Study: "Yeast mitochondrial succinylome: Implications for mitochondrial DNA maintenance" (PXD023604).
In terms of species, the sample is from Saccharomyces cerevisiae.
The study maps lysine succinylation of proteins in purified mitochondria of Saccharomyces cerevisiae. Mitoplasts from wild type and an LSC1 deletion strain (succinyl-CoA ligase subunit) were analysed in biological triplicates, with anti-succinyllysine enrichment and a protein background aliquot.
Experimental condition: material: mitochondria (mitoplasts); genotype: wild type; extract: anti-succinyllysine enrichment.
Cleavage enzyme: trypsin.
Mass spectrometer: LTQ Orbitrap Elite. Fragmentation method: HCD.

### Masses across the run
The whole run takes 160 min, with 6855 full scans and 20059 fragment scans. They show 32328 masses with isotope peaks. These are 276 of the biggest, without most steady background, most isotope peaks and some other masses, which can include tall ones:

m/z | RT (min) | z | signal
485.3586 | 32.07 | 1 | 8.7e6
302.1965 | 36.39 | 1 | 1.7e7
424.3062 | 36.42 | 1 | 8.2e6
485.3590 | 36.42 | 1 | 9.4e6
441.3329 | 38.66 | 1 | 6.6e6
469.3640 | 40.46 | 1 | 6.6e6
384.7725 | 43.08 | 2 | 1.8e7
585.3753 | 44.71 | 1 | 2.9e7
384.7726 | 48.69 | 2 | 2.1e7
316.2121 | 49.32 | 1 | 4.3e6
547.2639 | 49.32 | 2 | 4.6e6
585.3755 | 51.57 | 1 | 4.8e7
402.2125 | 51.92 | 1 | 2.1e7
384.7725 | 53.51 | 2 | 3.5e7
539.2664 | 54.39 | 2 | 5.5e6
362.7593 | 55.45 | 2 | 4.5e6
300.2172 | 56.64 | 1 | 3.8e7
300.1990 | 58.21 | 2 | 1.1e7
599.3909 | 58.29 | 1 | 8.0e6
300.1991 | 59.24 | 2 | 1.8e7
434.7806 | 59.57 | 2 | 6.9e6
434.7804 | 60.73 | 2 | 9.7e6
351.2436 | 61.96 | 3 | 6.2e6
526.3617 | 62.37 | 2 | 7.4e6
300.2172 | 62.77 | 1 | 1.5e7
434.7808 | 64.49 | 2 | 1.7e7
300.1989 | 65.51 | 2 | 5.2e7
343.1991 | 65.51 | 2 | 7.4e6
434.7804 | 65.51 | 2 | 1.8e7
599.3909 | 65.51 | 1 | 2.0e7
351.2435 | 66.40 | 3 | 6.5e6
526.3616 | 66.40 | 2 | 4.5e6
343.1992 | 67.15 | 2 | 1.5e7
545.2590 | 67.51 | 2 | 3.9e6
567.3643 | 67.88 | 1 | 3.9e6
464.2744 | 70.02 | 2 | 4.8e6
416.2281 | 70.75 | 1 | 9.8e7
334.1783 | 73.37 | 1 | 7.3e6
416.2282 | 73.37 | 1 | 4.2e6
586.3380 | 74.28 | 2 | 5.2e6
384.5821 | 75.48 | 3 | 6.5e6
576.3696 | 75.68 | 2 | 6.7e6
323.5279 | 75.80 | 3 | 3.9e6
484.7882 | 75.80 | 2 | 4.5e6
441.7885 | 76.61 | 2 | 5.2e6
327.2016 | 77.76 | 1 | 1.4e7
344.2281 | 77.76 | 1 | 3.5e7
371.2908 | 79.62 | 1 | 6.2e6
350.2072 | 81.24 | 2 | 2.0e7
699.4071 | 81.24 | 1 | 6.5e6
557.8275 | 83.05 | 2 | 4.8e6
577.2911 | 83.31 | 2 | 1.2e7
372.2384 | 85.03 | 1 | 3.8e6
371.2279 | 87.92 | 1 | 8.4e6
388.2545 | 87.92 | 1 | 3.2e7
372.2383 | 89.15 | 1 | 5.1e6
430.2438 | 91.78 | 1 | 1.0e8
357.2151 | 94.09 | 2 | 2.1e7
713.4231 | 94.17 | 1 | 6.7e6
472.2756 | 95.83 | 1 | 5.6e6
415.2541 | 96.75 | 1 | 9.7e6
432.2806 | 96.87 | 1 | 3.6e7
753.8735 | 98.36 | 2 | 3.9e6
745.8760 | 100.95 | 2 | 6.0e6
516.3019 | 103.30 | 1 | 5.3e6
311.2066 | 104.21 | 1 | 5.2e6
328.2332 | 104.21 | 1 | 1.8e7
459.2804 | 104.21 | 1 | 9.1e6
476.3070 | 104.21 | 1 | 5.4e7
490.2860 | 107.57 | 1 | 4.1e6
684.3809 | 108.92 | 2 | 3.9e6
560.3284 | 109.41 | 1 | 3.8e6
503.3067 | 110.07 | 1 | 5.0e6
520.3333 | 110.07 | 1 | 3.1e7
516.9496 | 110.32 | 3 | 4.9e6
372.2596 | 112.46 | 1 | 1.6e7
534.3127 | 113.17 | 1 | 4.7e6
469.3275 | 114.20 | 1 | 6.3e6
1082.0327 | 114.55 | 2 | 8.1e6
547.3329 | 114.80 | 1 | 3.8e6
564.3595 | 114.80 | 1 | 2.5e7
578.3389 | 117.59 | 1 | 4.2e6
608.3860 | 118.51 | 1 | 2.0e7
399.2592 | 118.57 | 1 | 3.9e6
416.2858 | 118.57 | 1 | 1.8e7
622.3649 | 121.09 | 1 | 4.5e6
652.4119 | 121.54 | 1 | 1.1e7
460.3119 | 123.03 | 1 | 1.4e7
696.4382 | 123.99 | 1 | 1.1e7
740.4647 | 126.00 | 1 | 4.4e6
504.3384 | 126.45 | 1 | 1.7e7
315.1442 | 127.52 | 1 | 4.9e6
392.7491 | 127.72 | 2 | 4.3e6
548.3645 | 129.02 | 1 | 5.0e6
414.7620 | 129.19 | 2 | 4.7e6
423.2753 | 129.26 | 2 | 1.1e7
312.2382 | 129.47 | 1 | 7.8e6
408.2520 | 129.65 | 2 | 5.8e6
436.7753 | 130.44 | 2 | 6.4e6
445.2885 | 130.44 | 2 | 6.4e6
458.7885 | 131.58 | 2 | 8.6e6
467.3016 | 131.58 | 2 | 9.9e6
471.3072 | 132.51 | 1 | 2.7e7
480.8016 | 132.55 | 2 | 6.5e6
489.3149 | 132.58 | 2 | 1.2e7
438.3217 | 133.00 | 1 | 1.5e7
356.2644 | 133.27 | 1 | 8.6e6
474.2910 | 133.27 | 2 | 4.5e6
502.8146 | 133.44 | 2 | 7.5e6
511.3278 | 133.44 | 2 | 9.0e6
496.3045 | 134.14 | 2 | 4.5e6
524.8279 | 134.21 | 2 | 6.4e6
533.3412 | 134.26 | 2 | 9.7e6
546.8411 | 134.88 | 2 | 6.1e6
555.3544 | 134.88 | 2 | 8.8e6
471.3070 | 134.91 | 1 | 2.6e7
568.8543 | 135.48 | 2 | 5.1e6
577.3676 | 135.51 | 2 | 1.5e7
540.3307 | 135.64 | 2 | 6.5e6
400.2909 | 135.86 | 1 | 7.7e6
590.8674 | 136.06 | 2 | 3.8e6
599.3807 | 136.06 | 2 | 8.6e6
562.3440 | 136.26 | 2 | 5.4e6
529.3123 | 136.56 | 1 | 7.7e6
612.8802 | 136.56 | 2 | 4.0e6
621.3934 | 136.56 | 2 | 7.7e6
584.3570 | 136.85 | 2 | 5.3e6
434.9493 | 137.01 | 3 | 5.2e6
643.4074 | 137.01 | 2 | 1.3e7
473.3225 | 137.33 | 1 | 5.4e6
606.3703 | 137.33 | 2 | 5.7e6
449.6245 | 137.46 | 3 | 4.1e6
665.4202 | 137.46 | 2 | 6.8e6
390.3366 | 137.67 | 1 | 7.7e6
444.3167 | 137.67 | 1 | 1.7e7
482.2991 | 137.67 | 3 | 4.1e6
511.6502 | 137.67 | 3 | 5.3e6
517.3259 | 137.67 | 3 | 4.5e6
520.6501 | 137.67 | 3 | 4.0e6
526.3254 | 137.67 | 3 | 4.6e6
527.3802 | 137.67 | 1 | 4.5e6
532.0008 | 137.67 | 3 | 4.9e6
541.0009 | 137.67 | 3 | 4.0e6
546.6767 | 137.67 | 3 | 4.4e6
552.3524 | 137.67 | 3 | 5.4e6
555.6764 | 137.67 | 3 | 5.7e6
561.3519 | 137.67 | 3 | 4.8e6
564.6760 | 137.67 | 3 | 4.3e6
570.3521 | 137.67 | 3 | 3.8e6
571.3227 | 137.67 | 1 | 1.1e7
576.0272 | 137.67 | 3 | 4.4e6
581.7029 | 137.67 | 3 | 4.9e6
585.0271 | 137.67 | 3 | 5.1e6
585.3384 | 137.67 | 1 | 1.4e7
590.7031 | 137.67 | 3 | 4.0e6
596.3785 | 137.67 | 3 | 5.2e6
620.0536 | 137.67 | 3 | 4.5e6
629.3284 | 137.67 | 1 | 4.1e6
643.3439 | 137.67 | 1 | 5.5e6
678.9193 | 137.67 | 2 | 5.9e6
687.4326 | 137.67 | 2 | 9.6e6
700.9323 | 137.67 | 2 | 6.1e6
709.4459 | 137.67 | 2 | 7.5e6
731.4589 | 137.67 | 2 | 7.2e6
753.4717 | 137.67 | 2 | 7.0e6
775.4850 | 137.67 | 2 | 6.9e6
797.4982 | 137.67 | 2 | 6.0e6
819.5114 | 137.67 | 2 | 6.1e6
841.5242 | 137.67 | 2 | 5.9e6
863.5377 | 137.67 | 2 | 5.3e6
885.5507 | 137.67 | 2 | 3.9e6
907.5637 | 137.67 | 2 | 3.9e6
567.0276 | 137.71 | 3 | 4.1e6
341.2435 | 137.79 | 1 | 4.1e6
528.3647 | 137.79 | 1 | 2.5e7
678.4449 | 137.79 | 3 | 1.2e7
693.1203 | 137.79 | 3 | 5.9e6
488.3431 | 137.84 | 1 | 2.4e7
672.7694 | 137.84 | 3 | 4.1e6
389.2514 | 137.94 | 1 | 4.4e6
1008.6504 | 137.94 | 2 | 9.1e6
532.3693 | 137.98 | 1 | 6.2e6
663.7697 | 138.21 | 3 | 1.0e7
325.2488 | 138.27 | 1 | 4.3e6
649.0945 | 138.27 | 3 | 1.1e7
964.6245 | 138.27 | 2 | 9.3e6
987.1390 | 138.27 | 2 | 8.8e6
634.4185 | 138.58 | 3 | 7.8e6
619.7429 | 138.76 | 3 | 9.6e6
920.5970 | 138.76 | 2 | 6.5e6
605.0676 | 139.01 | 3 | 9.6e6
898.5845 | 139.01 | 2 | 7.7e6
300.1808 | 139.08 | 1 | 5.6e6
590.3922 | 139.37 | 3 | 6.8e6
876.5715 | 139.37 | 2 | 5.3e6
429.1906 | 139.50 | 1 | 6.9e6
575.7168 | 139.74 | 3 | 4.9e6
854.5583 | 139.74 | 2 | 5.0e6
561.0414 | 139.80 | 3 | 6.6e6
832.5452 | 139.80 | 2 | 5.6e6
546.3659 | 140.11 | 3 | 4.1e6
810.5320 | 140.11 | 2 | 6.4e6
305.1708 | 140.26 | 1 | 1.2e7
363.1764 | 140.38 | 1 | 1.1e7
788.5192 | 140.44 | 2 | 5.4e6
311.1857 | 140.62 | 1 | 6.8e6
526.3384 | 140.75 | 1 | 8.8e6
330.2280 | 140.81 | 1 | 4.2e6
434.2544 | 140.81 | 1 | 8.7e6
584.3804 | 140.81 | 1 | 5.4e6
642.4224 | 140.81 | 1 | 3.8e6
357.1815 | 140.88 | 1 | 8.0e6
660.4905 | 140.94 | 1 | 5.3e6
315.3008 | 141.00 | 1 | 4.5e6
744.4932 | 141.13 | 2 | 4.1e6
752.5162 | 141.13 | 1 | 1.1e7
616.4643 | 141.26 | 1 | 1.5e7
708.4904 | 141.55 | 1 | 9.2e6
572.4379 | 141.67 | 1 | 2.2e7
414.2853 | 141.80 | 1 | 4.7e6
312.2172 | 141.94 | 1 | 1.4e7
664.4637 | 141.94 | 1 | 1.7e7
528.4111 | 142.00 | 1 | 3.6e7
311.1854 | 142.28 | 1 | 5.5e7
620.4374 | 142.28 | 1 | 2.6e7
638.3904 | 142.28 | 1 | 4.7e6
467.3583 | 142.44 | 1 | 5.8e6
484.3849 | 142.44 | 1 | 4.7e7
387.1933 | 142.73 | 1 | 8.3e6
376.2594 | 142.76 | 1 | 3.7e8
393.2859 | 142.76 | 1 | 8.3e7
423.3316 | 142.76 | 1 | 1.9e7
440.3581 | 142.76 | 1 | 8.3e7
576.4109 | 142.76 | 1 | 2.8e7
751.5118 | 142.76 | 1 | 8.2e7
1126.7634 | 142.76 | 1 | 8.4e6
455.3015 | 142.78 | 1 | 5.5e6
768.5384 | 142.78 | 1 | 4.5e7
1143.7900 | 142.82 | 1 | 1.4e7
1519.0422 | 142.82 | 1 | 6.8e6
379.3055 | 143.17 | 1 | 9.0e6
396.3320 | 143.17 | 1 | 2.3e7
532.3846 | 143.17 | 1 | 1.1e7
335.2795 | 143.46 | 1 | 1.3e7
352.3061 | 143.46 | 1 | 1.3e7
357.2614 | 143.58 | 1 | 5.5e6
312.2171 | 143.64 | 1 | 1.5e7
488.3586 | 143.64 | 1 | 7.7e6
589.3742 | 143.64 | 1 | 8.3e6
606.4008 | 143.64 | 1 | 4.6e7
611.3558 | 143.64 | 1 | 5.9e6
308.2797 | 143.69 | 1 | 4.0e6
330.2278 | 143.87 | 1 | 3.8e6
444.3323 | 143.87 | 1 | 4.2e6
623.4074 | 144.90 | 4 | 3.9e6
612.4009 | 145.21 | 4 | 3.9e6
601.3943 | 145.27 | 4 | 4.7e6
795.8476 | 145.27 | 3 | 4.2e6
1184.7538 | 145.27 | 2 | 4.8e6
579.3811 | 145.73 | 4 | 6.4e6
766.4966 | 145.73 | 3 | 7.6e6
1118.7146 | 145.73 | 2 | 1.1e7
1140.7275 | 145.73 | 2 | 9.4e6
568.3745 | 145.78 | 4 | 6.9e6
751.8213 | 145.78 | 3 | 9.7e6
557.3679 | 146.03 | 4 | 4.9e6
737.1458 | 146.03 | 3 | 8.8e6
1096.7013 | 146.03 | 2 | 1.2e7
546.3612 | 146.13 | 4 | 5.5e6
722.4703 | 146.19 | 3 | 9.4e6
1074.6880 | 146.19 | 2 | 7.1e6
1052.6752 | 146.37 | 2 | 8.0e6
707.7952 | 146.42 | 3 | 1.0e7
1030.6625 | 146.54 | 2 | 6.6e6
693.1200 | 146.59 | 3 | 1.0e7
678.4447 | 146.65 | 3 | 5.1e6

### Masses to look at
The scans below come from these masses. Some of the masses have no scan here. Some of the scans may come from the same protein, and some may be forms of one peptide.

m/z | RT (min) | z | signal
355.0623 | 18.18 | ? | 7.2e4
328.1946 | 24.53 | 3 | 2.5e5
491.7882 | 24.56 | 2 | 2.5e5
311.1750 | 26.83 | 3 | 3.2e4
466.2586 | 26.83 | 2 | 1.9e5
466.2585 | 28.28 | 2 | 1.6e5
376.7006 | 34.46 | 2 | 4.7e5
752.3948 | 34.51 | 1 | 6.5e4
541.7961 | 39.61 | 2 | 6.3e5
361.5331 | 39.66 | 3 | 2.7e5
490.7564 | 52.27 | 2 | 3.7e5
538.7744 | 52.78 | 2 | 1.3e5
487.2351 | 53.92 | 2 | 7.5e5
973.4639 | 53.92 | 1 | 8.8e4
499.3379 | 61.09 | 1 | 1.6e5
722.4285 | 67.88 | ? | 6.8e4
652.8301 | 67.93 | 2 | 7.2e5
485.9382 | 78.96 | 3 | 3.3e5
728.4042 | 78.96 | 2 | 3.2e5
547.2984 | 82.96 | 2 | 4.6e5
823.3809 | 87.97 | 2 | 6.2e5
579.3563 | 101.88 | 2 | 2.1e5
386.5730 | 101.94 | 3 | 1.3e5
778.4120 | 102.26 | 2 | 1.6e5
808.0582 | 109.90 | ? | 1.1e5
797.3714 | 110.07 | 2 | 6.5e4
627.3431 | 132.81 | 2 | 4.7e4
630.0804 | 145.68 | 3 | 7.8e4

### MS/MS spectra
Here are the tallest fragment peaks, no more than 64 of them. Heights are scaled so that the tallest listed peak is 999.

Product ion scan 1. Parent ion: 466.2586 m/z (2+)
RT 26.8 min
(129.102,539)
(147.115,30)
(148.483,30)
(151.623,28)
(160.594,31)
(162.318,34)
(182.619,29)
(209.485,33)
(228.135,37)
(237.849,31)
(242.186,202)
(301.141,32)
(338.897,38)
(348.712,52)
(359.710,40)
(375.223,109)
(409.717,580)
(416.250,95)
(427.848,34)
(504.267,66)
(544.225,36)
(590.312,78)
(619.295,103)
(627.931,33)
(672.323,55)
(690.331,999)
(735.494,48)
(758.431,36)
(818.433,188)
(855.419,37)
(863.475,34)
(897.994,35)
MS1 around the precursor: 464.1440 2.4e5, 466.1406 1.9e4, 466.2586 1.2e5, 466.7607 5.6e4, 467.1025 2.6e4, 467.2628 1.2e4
Annotation:
* 129.102 = y_1-H2O
* 147.115 = y_1
* 242.186 = b_2
* 301.141 = y_4-H2O 2+
* 375.223 = y_2
* 409.717 = y_6 2+
* 504.267 = y_3
* 544.225 = internal-ADEK[+100.0160]
* 619.295 = y_4
* 672.323 = y_5-H2O
* 690.331 = y_5
* 818.433 = y_6
Peptide call: IKADEK[+100.0160]K
Match probability: 98%
Other contenders: none found

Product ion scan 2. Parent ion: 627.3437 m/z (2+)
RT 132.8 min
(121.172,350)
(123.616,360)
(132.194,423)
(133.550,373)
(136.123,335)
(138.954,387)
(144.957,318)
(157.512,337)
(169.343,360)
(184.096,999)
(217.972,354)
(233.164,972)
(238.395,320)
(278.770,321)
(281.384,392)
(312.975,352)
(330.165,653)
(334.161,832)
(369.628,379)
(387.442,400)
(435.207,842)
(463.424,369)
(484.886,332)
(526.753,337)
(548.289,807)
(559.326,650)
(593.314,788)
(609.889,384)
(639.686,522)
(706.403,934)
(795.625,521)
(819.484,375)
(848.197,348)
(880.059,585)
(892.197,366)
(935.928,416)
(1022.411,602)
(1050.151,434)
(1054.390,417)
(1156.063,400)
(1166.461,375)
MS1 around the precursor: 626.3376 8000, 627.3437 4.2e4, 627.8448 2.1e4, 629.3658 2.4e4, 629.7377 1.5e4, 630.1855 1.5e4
Annotation:
* 233.164 = a_2
* 334.161 = y_2
* 435.207 = y_3
* 548.289 = y_4
* 593.314 = b_6
* 706.403 = b_7
* 819.484 = b_8
Peptide call: FLGGFAIITK[+100.0160]S
Match probability: 40%
Other contenders: none found

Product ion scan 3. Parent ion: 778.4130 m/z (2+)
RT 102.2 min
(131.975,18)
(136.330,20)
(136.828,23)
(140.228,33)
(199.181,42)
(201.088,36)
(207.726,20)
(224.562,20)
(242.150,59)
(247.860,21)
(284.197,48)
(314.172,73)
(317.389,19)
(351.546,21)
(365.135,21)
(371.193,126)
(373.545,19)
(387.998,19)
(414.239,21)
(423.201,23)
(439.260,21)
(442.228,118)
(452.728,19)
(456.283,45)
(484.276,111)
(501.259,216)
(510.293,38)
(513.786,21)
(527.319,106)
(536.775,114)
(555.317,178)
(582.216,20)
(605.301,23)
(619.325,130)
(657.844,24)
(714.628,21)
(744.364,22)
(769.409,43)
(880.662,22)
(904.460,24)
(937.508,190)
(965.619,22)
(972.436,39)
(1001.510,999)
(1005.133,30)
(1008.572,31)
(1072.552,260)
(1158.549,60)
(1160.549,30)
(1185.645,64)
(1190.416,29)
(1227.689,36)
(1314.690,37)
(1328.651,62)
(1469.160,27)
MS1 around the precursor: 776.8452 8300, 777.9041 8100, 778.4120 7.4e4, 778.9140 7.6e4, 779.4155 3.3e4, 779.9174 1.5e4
Annotation:
* 201.088 = internal-AE
* 242.150 = b_3
* 314.172 = internal-LAE
* 371.193 = b_4
* 423.201 = y_3
* 452.728 = y_7 2+
* 456.283 = a_5
* 484.276 = b_5
* 501.259 = y_8 2+
* 527.319 = a_6
* 536.775 = y_9 2+
* 555.317 = b_6
* 619.325 = y_5
* 657.844 = y_11 2+
* 769.409 = parent-H2O 2+
* 904.460 = y_7
* 937.508 = b_9
* 1001.510 = y_8
* 1072.552 = y_9
* 1185.645 = y_10
* 1314.690 = y_11
Peptide call: GLAELAPGK[+100.0160]PVTM[+15.9949]R
Match probability: 90%
Other contenders: none found

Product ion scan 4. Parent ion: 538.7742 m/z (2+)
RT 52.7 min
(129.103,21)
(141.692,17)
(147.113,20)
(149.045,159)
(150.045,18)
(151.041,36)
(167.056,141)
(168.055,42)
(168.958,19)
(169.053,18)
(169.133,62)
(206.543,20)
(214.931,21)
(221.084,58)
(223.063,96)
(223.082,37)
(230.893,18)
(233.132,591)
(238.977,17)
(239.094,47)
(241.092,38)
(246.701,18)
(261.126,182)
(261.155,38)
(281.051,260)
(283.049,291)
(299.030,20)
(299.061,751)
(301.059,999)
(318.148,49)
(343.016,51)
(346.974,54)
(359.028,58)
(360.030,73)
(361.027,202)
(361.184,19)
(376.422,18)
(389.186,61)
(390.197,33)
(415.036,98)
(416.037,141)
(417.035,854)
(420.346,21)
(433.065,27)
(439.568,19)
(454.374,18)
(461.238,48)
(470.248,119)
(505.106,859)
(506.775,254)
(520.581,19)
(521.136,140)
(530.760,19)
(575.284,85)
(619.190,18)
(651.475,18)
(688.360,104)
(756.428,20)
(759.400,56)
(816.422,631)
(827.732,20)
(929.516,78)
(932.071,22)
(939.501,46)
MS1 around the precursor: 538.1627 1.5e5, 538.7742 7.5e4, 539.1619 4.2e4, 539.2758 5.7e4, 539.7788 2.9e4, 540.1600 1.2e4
Annotation:
* 129.103 = y_1-H2O
* 147.113 = y_1
* 233.132 = a_2
* 261.126 = b_2
* 261.155 = y_2
* 318.148 = b_3
* 389.186 = b_4
* 390.197 = y_3
* 461.238 = y_4
* 506.775 = parent-CH4SO 2+
* 575.284 = y_5
* 688.360 = y_6
* 759.400 = y_7
* 816.422 = y_8
Peptide call: M[+15.9949]IGAINAENK
Match probability: 99%
Other contenders: none found

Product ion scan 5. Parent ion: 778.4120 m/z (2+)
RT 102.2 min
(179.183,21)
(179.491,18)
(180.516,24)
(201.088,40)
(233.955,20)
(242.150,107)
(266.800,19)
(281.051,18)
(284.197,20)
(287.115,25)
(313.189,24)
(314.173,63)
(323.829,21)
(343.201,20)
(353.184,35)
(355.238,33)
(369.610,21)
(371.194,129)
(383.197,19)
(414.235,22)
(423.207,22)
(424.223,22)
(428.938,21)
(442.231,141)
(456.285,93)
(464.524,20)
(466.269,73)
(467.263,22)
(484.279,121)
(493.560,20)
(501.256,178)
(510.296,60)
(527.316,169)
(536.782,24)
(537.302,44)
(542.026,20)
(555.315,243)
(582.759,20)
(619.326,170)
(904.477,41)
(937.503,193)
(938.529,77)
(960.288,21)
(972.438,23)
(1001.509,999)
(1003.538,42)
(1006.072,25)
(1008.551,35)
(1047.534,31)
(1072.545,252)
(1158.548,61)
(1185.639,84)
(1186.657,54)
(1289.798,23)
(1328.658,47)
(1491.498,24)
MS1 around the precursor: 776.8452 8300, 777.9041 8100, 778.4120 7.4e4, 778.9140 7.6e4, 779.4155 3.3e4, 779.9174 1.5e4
Annotation:
* 201.088 = internal-AE
* 242.150 = b_3
* 314.173 = internal-LAE
* 343.201 = a_4
* 353.184 = b_4-H2O
* 371.194 = b_4
* 423.207 = y_3
* 456.285 = a_5
* 466.269 = b_5-H2O
* 484.279 = b_5
* 501.256 = y_8 2+
* 536.782 = y_9 2+
* 537.302 = b_6-H2O
* 555.315 = b_6
* 619.326 = y_5
* 937.503 = b_9
* 1001.509 = y_8
* 1008.551 = y_9-CH4SO
* 1072.545 = y_9
* 1185.639 = y_10
Peptide call: GLAELAPGK[+100.0160]PVTM[+15.9949]R
Match probability: 40%
Other contenders: none found

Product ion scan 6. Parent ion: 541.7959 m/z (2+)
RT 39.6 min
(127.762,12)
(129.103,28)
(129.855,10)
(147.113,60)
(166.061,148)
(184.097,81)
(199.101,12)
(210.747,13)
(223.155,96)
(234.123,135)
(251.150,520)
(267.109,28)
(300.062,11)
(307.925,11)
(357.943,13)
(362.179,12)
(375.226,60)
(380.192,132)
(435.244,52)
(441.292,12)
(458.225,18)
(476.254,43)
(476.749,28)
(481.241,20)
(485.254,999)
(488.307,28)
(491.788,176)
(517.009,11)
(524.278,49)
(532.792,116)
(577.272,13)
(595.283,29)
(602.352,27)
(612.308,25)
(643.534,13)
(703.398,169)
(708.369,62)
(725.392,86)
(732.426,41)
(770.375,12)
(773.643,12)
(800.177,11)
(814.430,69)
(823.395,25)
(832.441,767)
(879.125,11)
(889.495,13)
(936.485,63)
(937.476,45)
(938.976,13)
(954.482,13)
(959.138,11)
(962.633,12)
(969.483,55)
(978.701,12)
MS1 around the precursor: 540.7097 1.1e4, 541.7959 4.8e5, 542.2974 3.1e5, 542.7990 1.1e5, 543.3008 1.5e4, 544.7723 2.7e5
Annotation:
* 129.103 = y_1-H2O
* 147.113 = y_1
* 223.155 = a_2
* 251.150 = b_2
* 267.109 = internal-HE
* 362.179 = b_3-H2O
* 375.226 = y_2
* 380.192 = b_3
* 458.225 = internal-ETNL
* 476.254 = y_7-H2O 2+
* 481.241 = b_4
* 485.254 = y_7 2+
* 488.307 = y_3
* 532.792 = parent-H2O 2+
* 577.272 = b_5-H2O
* 595.283 = b_5
* 602.352 = y_4
* 703.398 = y_5
* 708.369 = b_6
* 814.430 = y_6-H2O
* 832.441 = y_6
* 936.485 = b_7
Peptide call: IHETNLK[+100.0160]K
Match probability: 99%
Other contenders: none found

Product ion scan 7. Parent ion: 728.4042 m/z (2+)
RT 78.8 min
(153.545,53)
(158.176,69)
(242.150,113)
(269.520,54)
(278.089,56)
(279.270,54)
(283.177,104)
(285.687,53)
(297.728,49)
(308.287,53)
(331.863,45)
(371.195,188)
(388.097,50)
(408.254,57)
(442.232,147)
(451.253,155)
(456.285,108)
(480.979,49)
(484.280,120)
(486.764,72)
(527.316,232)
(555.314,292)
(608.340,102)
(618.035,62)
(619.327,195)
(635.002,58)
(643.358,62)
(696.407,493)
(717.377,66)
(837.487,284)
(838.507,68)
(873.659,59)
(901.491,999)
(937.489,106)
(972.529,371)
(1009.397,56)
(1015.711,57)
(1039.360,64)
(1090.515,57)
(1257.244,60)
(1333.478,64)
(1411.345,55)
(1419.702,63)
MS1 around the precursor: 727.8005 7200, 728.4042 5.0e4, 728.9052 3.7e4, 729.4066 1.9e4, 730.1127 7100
Compared with scan 3, the neutral mass is about 100.02 Da lighter. Shared peaks include that scan's b_3, b_4, b_5, b_6 and y_5. Shifted by that mass, divided by the ion's charge: scan 3's b_9 to 837.487, y_8 to 901.491, y_8 2+ to 451.253, y_9 to 972.529, y_9 2+ to 486.764.
Annotation:
* 242.150 = b_3
* 283.177 = internal-PGK
* 371.195 = b_4
* 451.253 = y_8 2+
* 456.285 = a_5
* 484.280 = b_5
* 486.764 = y_9 2+
* 555.314 = b_6
* 619.327 = y_5
* 643.358 = y_12 2+
* 696.407 = parent-CH4SO 2+
* 837.487 = b_9
* 901.491 = y_8
* 972.529 = y_9
Peptide call: GLAELAPGKPVTM[+15.9949]R
Match probability: 90%
Other contenders: none found

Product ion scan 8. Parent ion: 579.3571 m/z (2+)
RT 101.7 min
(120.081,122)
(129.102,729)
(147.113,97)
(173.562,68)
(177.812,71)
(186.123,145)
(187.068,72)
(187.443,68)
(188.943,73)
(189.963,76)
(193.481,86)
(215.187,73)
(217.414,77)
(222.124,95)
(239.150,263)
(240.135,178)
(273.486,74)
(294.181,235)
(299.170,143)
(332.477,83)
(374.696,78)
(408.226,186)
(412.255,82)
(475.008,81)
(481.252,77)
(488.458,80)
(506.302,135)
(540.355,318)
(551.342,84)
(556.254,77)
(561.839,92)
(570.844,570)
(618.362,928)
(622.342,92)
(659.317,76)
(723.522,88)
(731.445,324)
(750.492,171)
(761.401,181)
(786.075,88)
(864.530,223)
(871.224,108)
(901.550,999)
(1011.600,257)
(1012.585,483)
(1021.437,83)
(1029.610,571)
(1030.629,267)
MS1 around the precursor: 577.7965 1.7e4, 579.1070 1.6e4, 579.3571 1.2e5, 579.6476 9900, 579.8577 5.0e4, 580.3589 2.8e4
Annotation:
* 120.081 = imm(F)
* 129.102 = y_1-H2O
* 147.113 = y_1
* 239.150 = b_2-H2O
* 240.135 = b_2-NH3
* 294.181 = y_2
* 299.170 = internal-QGL
* 408.226 = y_3
* 412.255 = internal-QGLL
* 506.302 = b_9 2+
* 540.355 = b_5
* 570.844 = parent-NH3 2+
* 618.362 = y_5
* 731.445 = y_6
* 750.492 = b_7
* 864.530 = b_8
* 901.550 = y_8
* 1011.600 = b_9
* 1012.585 = y_9-NH3
* 1029.610 = y_9
Peptide call: KQGLLPLNFK
Match probability: 99%
Other contenders: none found

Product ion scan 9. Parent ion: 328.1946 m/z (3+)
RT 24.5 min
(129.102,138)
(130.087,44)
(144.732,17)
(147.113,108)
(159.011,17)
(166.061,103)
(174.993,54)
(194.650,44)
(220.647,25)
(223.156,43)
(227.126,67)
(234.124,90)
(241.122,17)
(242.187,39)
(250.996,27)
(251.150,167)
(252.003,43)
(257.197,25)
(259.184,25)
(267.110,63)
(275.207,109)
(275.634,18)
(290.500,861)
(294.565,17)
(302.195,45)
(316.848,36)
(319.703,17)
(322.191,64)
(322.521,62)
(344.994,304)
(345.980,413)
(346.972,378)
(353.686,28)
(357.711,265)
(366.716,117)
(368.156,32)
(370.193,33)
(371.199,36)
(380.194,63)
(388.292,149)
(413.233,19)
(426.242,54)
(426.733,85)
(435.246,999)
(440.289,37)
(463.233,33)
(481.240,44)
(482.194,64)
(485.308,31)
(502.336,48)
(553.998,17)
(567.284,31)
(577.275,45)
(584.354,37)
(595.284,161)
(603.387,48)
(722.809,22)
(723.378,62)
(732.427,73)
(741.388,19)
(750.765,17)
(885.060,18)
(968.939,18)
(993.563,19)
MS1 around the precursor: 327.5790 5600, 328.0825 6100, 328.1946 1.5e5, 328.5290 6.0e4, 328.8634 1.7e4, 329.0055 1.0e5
Against scan 6, the neutral mass is about 100.02 Da lighter. Recurring here: that scan's b_2, b_3, b_4, b_5 and y_1. Shifted by that mass: that scan's y_2 to 275.207, y_3 to 388.292, y_4 to 502.336, y_5 to 603.387, y_6 to 732.427.
Annotation:
* 129.102 = y_1-H2O
* 130.087 = y_1-NH3
* 147.113 = y_1
* 194.650 = y_3 2+
* 223.156 = a_2
* 241.122 = b_4 2+
* 242.187 = internal-LK
* 251.150 = b_2
* 257.197 = y_2-H2O
* 267.110 = internal-HE
* 275.207 = y_2
* 290.500 = y_7 3+
* 302.195 = y_5 2+
* 322.191 = parent-H2O 3+
* 322.521 = parent-NH3 3+
* 357.711 = y_6-H2O 2+
* 366.716 = y_6 2+
* 368.156 = internal-HET
* 380.194 = b_3
* 388.292 = y_3
* 426.242 = y_7-H2O 2+
* 426.733 = y_7-NH3 2+
* 435.246 = y_7 2+
* 463.233 = b_4-H2O
* 481.240 = b_4
* 485.308 = y_4-NH3
* 502.336 = y_4
* 577.275 = b_5-H2O
* 595.284 = b_5
* 603.387 = y_5
* 732.427 = y_6
Peptide call: IHETNLKK
Match probability: 99%
Other contenders: none found

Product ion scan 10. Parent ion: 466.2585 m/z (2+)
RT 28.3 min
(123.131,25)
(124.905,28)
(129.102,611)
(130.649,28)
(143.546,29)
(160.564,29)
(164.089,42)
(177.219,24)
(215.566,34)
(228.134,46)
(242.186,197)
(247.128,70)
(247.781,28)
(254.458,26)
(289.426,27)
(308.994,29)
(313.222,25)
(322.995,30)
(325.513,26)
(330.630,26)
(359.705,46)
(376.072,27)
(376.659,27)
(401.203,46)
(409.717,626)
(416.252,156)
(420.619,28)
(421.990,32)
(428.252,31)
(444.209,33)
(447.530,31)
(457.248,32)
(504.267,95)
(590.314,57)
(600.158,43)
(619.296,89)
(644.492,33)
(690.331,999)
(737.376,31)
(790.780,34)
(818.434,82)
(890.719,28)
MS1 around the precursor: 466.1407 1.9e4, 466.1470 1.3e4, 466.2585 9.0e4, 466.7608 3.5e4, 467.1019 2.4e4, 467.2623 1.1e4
Same precursor as scan 1. A modification may sit on another residue here, which would move the fragments between the two sites. Shared peaks include scan 1's b_2, y_3, y_4, y_5, y_6 and y_6 2+.
Annotation:
* 242.186 = b_2
* 247.128 = y_1
* 313.222 = b_3
* 401.203 = y_6-NH3 2+
* 409.717 = y_6 2+
* 428.252 = b_4
* 444.209 = internal-KADE
* 457.248 = parent-H2O 2+
* 504.267 = y_3
* 619.296 = y_4
* 690.331 = y_5
* 818.434 = y_6
Peptide call: IKADEKK[+100.0160]
Match probability: 75%
Other contenders: IKADEK[+100.0160]K (confidence 20%)
The site of the modification is ambiguous.

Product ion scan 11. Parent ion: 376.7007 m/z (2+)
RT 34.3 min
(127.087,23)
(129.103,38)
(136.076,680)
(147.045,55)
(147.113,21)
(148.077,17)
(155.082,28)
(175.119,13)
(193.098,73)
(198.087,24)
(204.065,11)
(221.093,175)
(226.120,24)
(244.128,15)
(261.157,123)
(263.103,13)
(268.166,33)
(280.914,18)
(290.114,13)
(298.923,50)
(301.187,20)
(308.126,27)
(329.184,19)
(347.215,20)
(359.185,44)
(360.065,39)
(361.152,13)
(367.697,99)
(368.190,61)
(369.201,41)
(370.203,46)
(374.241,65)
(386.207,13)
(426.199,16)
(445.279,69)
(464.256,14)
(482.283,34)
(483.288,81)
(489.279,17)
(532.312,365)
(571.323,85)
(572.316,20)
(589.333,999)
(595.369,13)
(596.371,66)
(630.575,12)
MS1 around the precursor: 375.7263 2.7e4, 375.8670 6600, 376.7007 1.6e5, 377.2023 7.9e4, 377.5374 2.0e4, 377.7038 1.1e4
Annotation:
* 129.103 = y_1-H2O
* 136.076 = imm(Y)
* 147.113 = y_1
* 193.098 = a_2
* 221.093 = b_2
* 244.128 = y_2-NH3
* 261.157 = y_2
* 290.114 = b_3-H2O
* 308.126 = b_3
* 329.184 = internal-GSAL
* 361.152 = b_4-H2O
* 367.697 = parent-H2O 2+
* 368.190 = parent-NH3 2+
* 374.241 = y_3
* 386.207 = internal-SALN
* 445.279 = y_4
* 532.312 = y_5
* 571.323 = y_6-H2O
* 589.333 = y_6
Peptide call: YGSALNK
Match probability: 99%
Other contenders: none found

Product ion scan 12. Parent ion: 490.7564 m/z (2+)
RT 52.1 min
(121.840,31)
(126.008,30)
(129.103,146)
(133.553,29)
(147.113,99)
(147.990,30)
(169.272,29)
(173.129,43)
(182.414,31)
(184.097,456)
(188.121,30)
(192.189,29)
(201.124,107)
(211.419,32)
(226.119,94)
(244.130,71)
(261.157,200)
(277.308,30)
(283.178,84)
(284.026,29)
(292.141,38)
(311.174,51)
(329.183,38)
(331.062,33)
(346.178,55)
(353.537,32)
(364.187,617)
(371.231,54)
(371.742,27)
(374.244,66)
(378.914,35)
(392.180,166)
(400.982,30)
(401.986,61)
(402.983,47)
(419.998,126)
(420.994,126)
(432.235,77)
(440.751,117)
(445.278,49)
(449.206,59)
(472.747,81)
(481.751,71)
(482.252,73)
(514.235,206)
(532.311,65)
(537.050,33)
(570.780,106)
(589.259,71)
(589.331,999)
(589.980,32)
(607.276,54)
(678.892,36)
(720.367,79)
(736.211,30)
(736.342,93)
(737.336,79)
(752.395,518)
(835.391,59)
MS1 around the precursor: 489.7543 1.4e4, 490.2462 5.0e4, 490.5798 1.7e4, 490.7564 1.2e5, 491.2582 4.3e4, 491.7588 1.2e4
Relative to scan 11, the neutral mass is about 228.11 Da heavier. Shared peaks include that scan's y_1, y_2, y_3, y_4, y_5 and y_6. Moved by the same mass: scan 11's b_2 to 449.206 (b_3 here).
Annotation:
* 129.103 = y_1-H2O
* 147.113 = y_1
* 201.124 = a_1
* 244.130 = y_2-NH3
* 261.157 = y_2
* 329.183 = internal-GSAL
* 364.187 = a_2
* 374.244 = y_3
* 392.180 = b_2
* 445.278 = y_4
* 449.206 = b_3
* 481.751 = parent-H2O 2+
* 482.252 = parent-NH3 2+
* 532.311 = y_5
* 589.259 = b_5-H2O
* 589.331 = y_6
* 607.276 = b_5
* 720.367 = b_6
* 752.395 = y_7
Peptide call: K[+100.0160]YGSALNK
Match probability: 90%
Other contenders: none found

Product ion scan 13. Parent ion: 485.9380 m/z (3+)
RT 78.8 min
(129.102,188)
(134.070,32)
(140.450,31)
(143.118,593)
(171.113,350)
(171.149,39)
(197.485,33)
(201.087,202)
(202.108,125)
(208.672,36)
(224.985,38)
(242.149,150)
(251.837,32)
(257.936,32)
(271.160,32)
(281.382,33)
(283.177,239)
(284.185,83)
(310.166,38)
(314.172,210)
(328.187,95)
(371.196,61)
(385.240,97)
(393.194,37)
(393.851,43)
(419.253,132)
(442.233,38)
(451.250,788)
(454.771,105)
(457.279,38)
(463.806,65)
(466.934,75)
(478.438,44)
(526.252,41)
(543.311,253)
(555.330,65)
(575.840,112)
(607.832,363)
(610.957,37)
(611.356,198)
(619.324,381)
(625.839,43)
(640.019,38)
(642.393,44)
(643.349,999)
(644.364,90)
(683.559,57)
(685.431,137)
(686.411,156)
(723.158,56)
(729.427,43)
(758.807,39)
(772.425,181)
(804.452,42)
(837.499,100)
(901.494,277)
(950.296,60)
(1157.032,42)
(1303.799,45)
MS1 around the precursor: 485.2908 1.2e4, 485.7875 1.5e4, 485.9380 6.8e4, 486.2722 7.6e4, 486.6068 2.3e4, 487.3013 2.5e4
Same neutral mass as scan 7, in a different charge state and at about the same time. Recurring here: scan 7's b_3, b_4, y_5, y_8, y_8 2+ and y_12 2+.
Annotation:
* 143.118 = a_2
* 171.113 = b_2
* 201.087 = internal-AE
* 242.149 = b_3
* 283.177 = internal-PGK
* 310.166 = y_5 2+
* 314.172 = internal-LAE
* 371.196 = b_4
* 419.253 = y_8-CH4SO 2+
* 451.250 = y_8 2+
* 466.934 = y_13 3+
* 543.311 = y_10 2+
* 555.330 = y_5-CH4SO
* 607.832 = y_11 2+
* 611.356 = y_12-CH4SO 2+
* 619.324 = y_5
* 643.349 = y_12 2+
* 837.499 = y_8-CH4SO
* 901.494 = y_8
Peptide call: GLAELAPGKPVTM[+15.9949]R
Match probability: 90%
Other contenders: none found

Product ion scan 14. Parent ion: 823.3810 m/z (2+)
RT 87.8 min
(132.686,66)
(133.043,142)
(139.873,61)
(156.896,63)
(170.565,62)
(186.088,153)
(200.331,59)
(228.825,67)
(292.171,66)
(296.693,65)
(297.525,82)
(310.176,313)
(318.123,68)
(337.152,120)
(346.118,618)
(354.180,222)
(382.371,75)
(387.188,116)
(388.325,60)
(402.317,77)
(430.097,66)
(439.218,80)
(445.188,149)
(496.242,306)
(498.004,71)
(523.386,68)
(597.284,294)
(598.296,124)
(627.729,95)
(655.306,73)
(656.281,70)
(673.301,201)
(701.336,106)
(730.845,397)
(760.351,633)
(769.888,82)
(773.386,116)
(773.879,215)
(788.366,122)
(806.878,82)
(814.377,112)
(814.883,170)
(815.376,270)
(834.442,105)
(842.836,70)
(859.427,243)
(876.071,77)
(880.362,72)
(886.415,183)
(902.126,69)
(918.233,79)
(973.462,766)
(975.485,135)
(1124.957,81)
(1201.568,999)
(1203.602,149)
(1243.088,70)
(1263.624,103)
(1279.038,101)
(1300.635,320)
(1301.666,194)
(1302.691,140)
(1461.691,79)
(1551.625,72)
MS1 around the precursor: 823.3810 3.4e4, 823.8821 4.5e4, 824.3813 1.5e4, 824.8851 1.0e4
Annotation:
* 133.043 = imm(C(cam))
* 186.088 = b_2
* 310.176 = y_2
* 318.123 = a_3
* 346.118 = b_3
* 439.218 = y_3
* 445.188 = b_4
* 496.242 = y_4
* 597.284 = y_5
* 656.281 = b_5-NH3
* 673.301 = b_5
* 730.845 = y_11 2+
* 760.351 = y_6
* 814.377 = parent-H2O 2+
* 814.883 = parent-H2O 2+ iso1
* 859.427 = y_7
* 886.415 = b_7
* 973.462 = y_8
* 1201.568 = y_9
* 1300.635 = y_10
Peptide call: ANC[+57.0215]VK[+100.0160]NVYTGEYK
Match probability: 99%
Other contenders: none found

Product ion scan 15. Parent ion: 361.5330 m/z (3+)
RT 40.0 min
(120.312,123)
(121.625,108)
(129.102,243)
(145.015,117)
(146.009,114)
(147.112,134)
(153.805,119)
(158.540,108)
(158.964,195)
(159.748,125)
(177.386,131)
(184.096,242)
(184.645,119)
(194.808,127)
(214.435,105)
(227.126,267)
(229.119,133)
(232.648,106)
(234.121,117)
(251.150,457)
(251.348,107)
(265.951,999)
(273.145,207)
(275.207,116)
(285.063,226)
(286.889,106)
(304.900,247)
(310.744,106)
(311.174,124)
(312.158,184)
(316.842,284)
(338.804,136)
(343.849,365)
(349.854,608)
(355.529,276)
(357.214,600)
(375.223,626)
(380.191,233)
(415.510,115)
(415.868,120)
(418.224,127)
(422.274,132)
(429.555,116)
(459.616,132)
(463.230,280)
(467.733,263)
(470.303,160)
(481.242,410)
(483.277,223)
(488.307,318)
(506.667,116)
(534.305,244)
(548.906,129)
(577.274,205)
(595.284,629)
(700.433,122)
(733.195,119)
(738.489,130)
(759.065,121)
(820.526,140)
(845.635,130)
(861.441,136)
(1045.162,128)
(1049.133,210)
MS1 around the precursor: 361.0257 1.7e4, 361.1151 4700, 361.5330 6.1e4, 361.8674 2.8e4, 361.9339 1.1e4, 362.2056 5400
Same neutral mass as scan 6, in a different charge state and at about the same time. Recurring here: that scan's b_2, b_3, b_4, b_5, y_1, y_2 and y_3.
Annotation:
* 129.102 = y_1-H2O
* 147.112 = y_1
* 251.150 = b_2
* 355.529 = parent-H2O 3+
* 357.214 = y_2-H2O
* 375.223 = y_2
* 380.191 = b_3
* 463.230 = b_4-H2O
* 481.242 = b_4
* 488.307 = y_3
* 577.274 = b_5-H2O
* 595.284 = b_5
Peptide call: IHETNLK[+100.0160]K
Match probability: 98%
Other contenders: none found

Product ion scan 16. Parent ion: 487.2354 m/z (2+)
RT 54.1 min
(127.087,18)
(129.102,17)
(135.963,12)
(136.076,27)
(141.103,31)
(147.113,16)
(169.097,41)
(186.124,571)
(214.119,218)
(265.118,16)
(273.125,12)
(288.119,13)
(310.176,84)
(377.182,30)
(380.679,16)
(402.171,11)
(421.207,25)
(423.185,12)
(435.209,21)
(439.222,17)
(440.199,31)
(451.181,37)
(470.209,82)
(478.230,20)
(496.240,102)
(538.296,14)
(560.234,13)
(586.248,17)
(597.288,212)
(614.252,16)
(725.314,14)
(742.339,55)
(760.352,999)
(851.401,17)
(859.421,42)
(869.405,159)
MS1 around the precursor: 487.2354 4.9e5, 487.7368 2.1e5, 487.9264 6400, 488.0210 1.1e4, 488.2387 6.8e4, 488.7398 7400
Relative to scan 14, this peptide measures about 672.29 Da lighter. Recurring here: that scan's y_2, y_3, y_4, y_5, y_6 and y_7. Shifted by that mass: that scan's b_7 to 214.119 (b_2 here).
Annotation:
* 129.102 = y_1-H2O
* 136.076 = imm(Y)
* 147.113 = y_1
* 186.124 = a_2
* 214.119 = b_2
* 265.118 = internal-YT
* 288.119 = internal-TGE
* 310.176 = y_2
* 377.182 = b_3
* 380.679 = y_6 2+
* 421.207 = y_3-H2O
* 439.222 = y_3
* 451.181 = internal-YTGE
* 478.230 = b_4
* 496.240 = y_4
* 597.288 = y_5
* 742.339 = y_6-H2O
* 760.352 = y_6
* 859.421 = y_7
Peptide call: NVYTGEYK
Match probability: 99%
Other contenders: none found

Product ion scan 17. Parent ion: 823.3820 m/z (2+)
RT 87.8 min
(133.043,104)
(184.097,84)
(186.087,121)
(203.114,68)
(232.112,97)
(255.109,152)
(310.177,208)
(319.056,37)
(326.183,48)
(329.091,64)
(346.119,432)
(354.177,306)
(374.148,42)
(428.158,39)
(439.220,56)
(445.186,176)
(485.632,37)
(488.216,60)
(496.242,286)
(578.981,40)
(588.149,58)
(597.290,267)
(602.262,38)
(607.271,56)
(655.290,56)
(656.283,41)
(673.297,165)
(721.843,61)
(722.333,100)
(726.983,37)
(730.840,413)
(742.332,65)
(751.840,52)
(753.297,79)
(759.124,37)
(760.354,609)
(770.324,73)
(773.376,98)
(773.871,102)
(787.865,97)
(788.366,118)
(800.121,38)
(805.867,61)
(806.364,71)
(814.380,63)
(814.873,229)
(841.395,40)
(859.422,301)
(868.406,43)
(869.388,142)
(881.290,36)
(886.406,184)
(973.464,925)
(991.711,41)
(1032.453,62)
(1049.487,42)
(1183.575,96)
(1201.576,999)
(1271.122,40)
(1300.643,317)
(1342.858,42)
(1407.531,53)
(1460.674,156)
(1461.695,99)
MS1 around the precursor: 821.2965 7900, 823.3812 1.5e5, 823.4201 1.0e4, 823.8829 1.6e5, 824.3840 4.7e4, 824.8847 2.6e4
The same precursor as scan 14 and at about the same time. The peaks in common include that scan's y_4, y_5, y_6, y_7, y_8, y_9, y_10 and y_11 2+.
Annotation:
* 133.043 = imm(C(cam))
* 186.087 = b_2
* 310.177 = y_2
* 329.091 = b_3-NH3
* 346.119 = b_3
* 374.148 = internal-NC[+57.0215]V
* 428.158 = b_4-NH3
* 439.220 = y_3
* 445.186 = b_4
* 488.216 = internal-C[+57.0215]VK[+100.0160]
* 496.242 = y_4
* 597.290 = y_5
* 602.262 = internal-NC[+57.0215]VK[+100.0160]
* 655.290 = b_5-H2O
* 673.297 = b_5
* 721.843 = y_11-H2O 2+
* 722.333 = y_11-NH3 2+
* 730.840 = y_11 2+
* 760.354 = y_6
* 770.324 = b_6-NH3
* 787.865 = y_12 2+
* 788.366 = y_12 2+ iso1
* 814.380 = parent-H2O 2+
* 814.873 = parent-NH3 2+
* 859.422 = y_7
* 868.406 = b_7-H2O
* 869.388 = b_7-NH3
* 886.406 = b_7
* 973.464 = y_8
* 1032.453 = b_8-NH3
* 1183.575 = y_9-H2O
* 1201.576 = y_9
* 1300.643 = y_10
* 1460.674 = y_11
Peptide call: ANC[+57.0215]VK[+100.0160]NVYTGEYK
Match probability: 99%
Other contenders: none found

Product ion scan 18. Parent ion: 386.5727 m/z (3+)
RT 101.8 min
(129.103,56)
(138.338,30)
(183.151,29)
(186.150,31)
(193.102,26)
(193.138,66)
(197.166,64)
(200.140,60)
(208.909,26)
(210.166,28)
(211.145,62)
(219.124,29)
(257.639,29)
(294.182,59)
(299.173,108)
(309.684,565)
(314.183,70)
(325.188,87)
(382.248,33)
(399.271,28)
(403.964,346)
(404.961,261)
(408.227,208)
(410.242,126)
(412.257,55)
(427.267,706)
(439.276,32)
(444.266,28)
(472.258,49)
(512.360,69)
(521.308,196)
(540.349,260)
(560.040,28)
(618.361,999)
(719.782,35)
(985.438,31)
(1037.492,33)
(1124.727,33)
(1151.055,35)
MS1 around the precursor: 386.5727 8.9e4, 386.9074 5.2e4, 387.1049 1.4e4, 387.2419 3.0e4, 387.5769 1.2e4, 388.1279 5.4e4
The same neutral mass as scan 8, in a different charge state and at about the same time. Recurring here: that scan's b_5, y_2, y_3 and y_5.
Annotation:
* 129.103 = y_1-H2O
* 183.151 = internal-LP-CO
* 211.145 = internal-LP
* 294.182 = y_2
* 299.173 = internal-QGL
* 309.684 = y_5 2+
* 314.183 = b_3
* 325.188 = internal-PLN
* 399.271 = a_4
* 408.227 = y_3
* 410.242 = b_4-NH3
* 412.257 = internal-QGLL
* 427.267 = b_4
* 472.258 = internal-PLNF
* 521.308 = y_4
* 540.349 = b_5
* 618.361 = y_5
Peptide call: KQGLLPLNFK
Match probability: 99%
Other contenders: none found

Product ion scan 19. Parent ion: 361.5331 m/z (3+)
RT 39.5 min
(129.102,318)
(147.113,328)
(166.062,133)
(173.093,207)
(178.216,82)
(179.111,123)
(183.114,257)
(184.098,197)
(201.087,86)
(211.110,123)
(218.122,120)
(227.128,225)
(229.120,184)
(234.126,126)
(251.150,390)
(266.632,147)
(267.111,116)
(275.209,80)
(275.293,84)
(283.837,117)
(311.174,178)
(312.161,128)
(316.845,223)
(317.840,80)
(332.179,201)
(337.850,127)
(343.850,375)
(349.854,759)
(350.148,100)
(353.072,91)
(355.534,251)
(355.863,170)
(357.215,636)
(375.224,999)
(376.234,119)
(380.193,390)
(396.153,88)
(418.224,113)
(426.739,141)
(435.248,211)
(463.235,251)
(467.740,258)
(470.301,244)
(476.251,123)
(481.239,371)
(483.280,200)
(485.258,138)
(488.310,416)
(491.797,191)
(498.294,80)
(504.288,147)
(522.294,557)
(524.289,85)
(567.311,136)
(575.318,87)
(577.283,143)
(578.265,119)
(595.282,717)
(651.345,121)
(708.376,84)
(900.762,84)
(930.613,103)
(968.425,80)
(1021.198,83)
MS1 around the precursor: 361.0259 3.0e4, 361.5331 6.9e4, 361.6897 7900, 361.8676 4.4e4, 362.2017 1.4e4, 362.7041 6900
Same neutral mass as scan 6, at another charge and at about the same time. Shared peaks include that scan's b_3, b_4, b_5, b_6, y_1, y_2, y_3 and y_7 2+.
Annotation:
* 129.102 = y_1-H2O
* 147.113 = y_1
* 251.150 = b_2
* 355.534 = parent-H2O 3+
* 355.863 = parent-NH3 3+
* 357.215 = y_2-H2O
* 375.224 = y_2
* 380.193 = b_3
* 463.235 = b_4-H2O
* 470.301 = y_3-H2O
* 476.251 = y_7-H2O 2+
* 481.239 = b_4
* 485.258 = y_7 2+
* 488.310 = y_3
* 577.283 = b_5-H2O
* 578.265 = b_5-NH3
* 595.282 = b_5
* 708.376 = b_6
Peptide call: IHETNLK[+100.0160]K
Match probability: 98%
Other contenders: none found

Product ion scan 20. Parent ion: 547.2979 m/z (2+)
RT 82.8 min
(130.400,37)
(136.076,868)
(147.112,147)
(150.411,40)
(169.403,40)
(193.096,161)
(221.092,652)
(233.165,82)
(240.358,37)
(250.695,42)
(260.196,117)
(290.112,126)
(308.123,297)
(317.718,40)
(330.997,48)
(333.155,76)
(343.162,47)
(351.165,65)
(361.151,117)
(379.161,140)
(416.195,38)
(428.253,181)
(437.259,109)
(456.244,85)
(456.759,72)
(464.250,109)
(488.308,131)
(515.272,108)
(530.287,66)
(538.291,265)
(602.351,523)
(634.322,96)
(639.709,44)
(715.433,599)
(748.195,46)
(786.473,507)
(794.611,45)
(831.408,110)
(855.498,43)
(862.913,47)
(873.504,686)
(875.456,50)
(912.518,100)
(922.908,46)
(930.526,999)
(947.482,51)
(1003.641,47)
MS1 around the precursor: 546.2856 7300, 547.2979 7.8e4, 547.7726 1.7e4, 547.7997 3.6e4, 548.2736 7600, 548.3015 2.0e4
Compared with scan 11, this peptide measures about 341.19 Da heavier. Shared peaks include that scan's b_2, b_3 and y_1. Moved by the same mass: that scan's y_2 to 602.351 (y_4 here), y_3 to 715.433 (y_5 here), y_4 to 786.473 (y_6 here), y_5 to 873.504 (y_7 here), y_6 to 930.526 (y_8 here).
Annotation:
* 136.076 = imm(Y)
* 147.112 = y_1
* 193.096 = a_2
* 221.092 = b_2
* 260.196 = y_2
* 290.112 = b_3-H2O
* 308.123 = b_3
* 343.162 = internal-NK[+100.0160]
* 351.165 = a_4
* 361.151 = b_4-H2O
* 379.161 = b_4
* 428.253 = y_7-H2O 2+
* 437.259 = y_7 2+
* 456.244 = internal-LNK[+100.0160]
* 456.759 = y_8-H2O 2+
* 488.308 = y_3
* 538.291 = parent-H2O 2+
* 602.351 = y_4
* 715.433 = y_5
* 786.473 = y_6
* 855.498 = y_7-H2O
* 873.504 = y_7
* 912.518 = y_8-H2O
* 930.526 = y_8
* 947.482 = b_8
Peptide call: YGSALNK[+100.0160]IK
Match probability: 98%
Other contenders: none found

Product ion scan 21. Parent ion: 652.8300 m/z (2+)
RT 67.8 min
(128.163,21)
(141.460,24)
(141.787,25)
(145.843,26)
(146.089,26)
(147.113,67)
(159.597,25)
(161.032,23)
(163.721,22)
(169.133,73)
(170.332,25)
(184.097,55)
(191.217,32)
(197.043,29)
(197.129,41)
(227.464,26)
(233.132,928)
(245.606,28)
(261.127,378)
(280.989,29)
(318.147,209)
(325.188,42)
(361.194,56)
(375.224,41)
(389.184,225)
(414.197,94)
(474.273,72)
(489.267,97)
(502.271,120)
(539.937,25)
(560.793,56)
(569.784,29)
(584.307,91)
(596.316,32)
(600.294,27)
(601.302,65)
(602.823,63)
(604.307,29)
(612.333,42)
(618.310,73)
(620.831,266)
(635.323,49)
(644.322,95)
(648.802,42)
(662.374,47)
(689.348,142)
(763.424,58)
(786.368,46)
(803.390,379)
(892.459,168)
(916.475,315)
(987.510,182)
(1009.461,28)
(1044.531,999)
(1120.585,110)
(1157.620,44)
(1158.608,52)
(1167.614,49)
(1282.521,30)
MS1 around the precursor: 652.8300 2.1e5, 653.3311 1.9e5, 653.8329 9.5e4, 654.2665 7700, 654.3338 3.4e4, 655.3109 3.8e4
Relative to scan 4, the neutral mass is about 228.11 Da heavier. Shared peaks include scan 4's b_2, b_3, b_4 and y_1. Shifted by that mass: that scan's y_2 to 489.267 (y_3 here), y_3 to 618.310 (y_4 here), y_4 to 689.348 (y_5 here), y_5 to 803.390 (y_6 here), y_6 to 916.475 (y_7 here).
Annotation:
* 147.113 = y_1
* 197.129 = b_2-CH4SO
* 233.132 = a_2
* 261.127 = b_2
* 318.147 = b_3
* 325.188 = b_4-CH4SO
* 375.224 = y_2
* 389.184 = b_4
* 474.273 = a_5
* 489.267 = y_3
* 502.271 = b_5
* 600.294 = y_4-H2O
* 618.310 = y_4
* 620.831 = parent-CH4SO 2+
* 644.322 = parent-NH3 2+
* 689.348 = y_5
* 786.368 = y_6-NH3
* 803.390 = y_6
* 916.475 = y_7
* 987.510 = y_8
* 1044.531 = y_9
* 1157.620 = y_10
Peptide call: M[+15.9949]IGAINAENK[+100.0160]K
Match probability: 90%
Other contenders: none found

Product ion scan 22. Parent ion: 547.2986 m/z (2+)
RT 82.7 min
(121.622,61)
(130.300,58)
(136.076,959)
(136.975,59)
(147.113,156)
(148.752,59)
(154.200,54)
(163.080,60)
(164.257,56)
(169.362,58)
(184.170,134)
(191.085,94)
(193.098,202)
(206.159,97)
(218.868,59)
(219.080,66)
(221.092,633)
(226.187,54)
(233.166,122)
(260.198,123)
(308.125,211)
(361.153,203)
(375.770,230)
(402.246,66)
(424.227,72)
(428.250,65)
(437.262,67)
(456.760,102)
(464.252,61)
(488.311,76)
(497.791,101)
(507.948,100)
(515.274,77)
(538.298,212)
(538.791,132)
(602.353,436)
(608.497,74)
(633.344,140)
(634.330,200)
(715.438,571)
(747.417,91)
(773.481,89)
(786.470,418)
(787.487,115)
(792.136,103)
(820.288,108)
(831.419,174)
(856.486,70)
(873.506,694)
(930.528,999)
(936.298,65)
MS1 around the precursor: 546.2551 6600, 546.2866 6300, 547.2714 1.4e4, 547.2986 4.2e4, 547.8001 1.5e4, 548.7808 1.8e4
Same precursor as scan 20 and at about the same time. The peaks in common include that scan's y_2, y_3, y_4, y_5, y_6, y_7, y_7 2+ and y_8.
Annotation:
* 136.076 = imm(Y)
* 147.113 = y_1
* 193.098 = a_2
* 221.092 = b_2
* 260.198 = y_2
* 308.125 = b_3
* 361.153 = b_4-H2O
* 428.250 = y_7-H2O 2+
* 437.262 = y_7 2+
* 456.760 = y_8-H2O 2+
* 488.311 = y_3
* 538.298 = parent-H2O 2+
* 538.791 = parent-NH3 2+
* 602.353 = y_4
* 715.438 = y_5
* 786.470 = y_6
* 856.486 = y_7-NH3
* 873.506 = y_7
* 930.528 = y_8
Peptide call: YGSALNK[+100.0160]IK
Match probability: 98%
Other contenders: none found

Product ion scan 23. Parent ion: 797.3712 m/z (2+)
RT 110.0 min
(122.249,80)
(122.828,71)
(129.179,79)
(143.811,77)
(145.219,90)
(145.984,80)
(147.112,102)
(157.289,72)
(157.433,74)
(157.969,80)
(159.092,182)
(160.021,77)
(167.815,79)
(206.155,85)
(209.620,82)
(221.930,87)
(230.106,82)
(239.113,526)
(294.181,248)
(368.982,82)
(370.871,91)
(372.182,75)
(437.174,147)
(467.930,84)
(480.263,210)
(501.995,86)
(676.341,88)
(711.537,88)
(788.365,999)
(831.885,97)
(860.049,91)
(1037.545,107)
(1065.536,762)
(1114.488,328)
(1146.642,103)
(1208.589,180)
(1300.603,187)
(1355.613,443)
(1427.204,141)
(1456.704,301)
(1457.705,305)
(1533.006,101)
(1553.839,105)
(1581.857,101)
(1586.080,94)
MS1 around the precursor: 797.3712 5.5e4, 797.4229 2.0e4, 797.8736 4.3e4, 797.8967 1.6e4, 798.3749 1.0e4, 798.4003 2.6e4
Annotation:
* 147.112 = y_1
* 159.092 = imm(W)
* 239.113 = b_2
* 294.181 = y_2
* 480.263 = y_3
* 788.365 = parent-H2O 2+
* 1114.488 = b_9
* 1355.613 = y_10
Peptide call: HTFNDEQIEWFK
Match probability: 60%
Other contenders: none found

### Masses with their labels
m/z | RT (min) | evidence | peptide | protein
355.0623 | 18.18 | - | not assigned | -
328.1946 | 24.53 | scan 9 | IHETNLKK | ACO1 (or a close relative)
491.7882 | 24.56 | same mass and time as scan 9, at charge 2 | IHETNLKK | ACO1 (or a close relative)
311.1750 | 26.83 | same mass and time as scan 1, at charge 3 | IKADEK[+100.0160]K | ACO1
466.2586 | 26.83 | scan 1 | IKADEK[+100.0160]K | ACO1
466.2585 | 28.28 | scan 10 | IKADEKK[+100.0160] (site uncertain) | ACO1
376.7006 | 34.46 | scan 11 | YGSALNK | ACO1
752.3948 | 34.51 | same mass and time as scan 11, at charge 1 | YGSALNK | ACO1
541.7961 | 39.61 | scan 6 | IHETNLK[+100.0160]K | ACO1 (or a close relative)
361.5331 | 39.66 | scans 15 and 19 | IHETNLK[+100.0160]K | ACO1 (or a close relative)
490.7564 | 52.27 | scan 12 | K[+100.0160]YGSALNK | ACO1
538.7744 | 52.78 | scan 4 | M[+15.9949]IGAINAENK | ACO1
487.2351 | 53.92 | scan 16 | NVYTGEYK | ACO1
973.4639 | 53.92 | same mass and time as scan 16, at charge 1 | NVYTGEYK | ACO1
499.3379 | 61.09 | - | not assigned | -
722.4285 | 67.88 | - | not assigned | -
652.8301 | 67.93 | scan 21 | M[+15.9949]IGAINAENK[+100.0160]K | ACO1
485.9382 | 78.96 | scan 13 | GLAELAPGKPVTM[+15.9949]R | ACO1
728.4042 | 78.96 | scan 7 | GLAELAPGKPVTM[+15.9949]R | ACO1
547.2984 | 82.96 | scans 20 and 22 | YGSALNK[+100.0160]IK | ACO1
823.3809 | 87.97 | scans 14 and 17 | ANC[+57.0215]VK[+100.0160]NVYTGEYK | ACO1
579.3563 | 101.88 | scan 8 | KQGLLPLNFK | ACO1
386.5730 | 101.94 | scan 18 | KQGLLPLNFK | ACO1
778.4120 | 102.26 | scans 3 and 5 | GLAELAPGK[+100.0160]PVTM[+15.9949]R | ACO1
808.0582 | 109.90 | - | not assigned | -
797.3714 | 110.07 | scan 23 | HTFNDEQIEWFK (uncertain) | ACO1, if the peptide is right
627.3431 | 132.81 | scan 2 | FLGGFAIITK[+100.0160]S (only a guess) | ACO1, if the peptide is right
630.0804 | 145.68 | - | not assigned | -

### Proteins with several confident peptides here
- Scans 1, 3, 4, 6, 7, 8, 9, 10, 11, 12, 13, 14, 15, 16, 17, 18, 19, 20, 21 and 22: 11 peptides of Aconitate hydratase, mitochondrial (ACO1, P19414). These scans cover residues 615-638, 691-707, 725-738 and 764-778 of its 778 residues. 1 of the peptides could also come from a close relative. Scans 2, 5 and 23 may belong here too.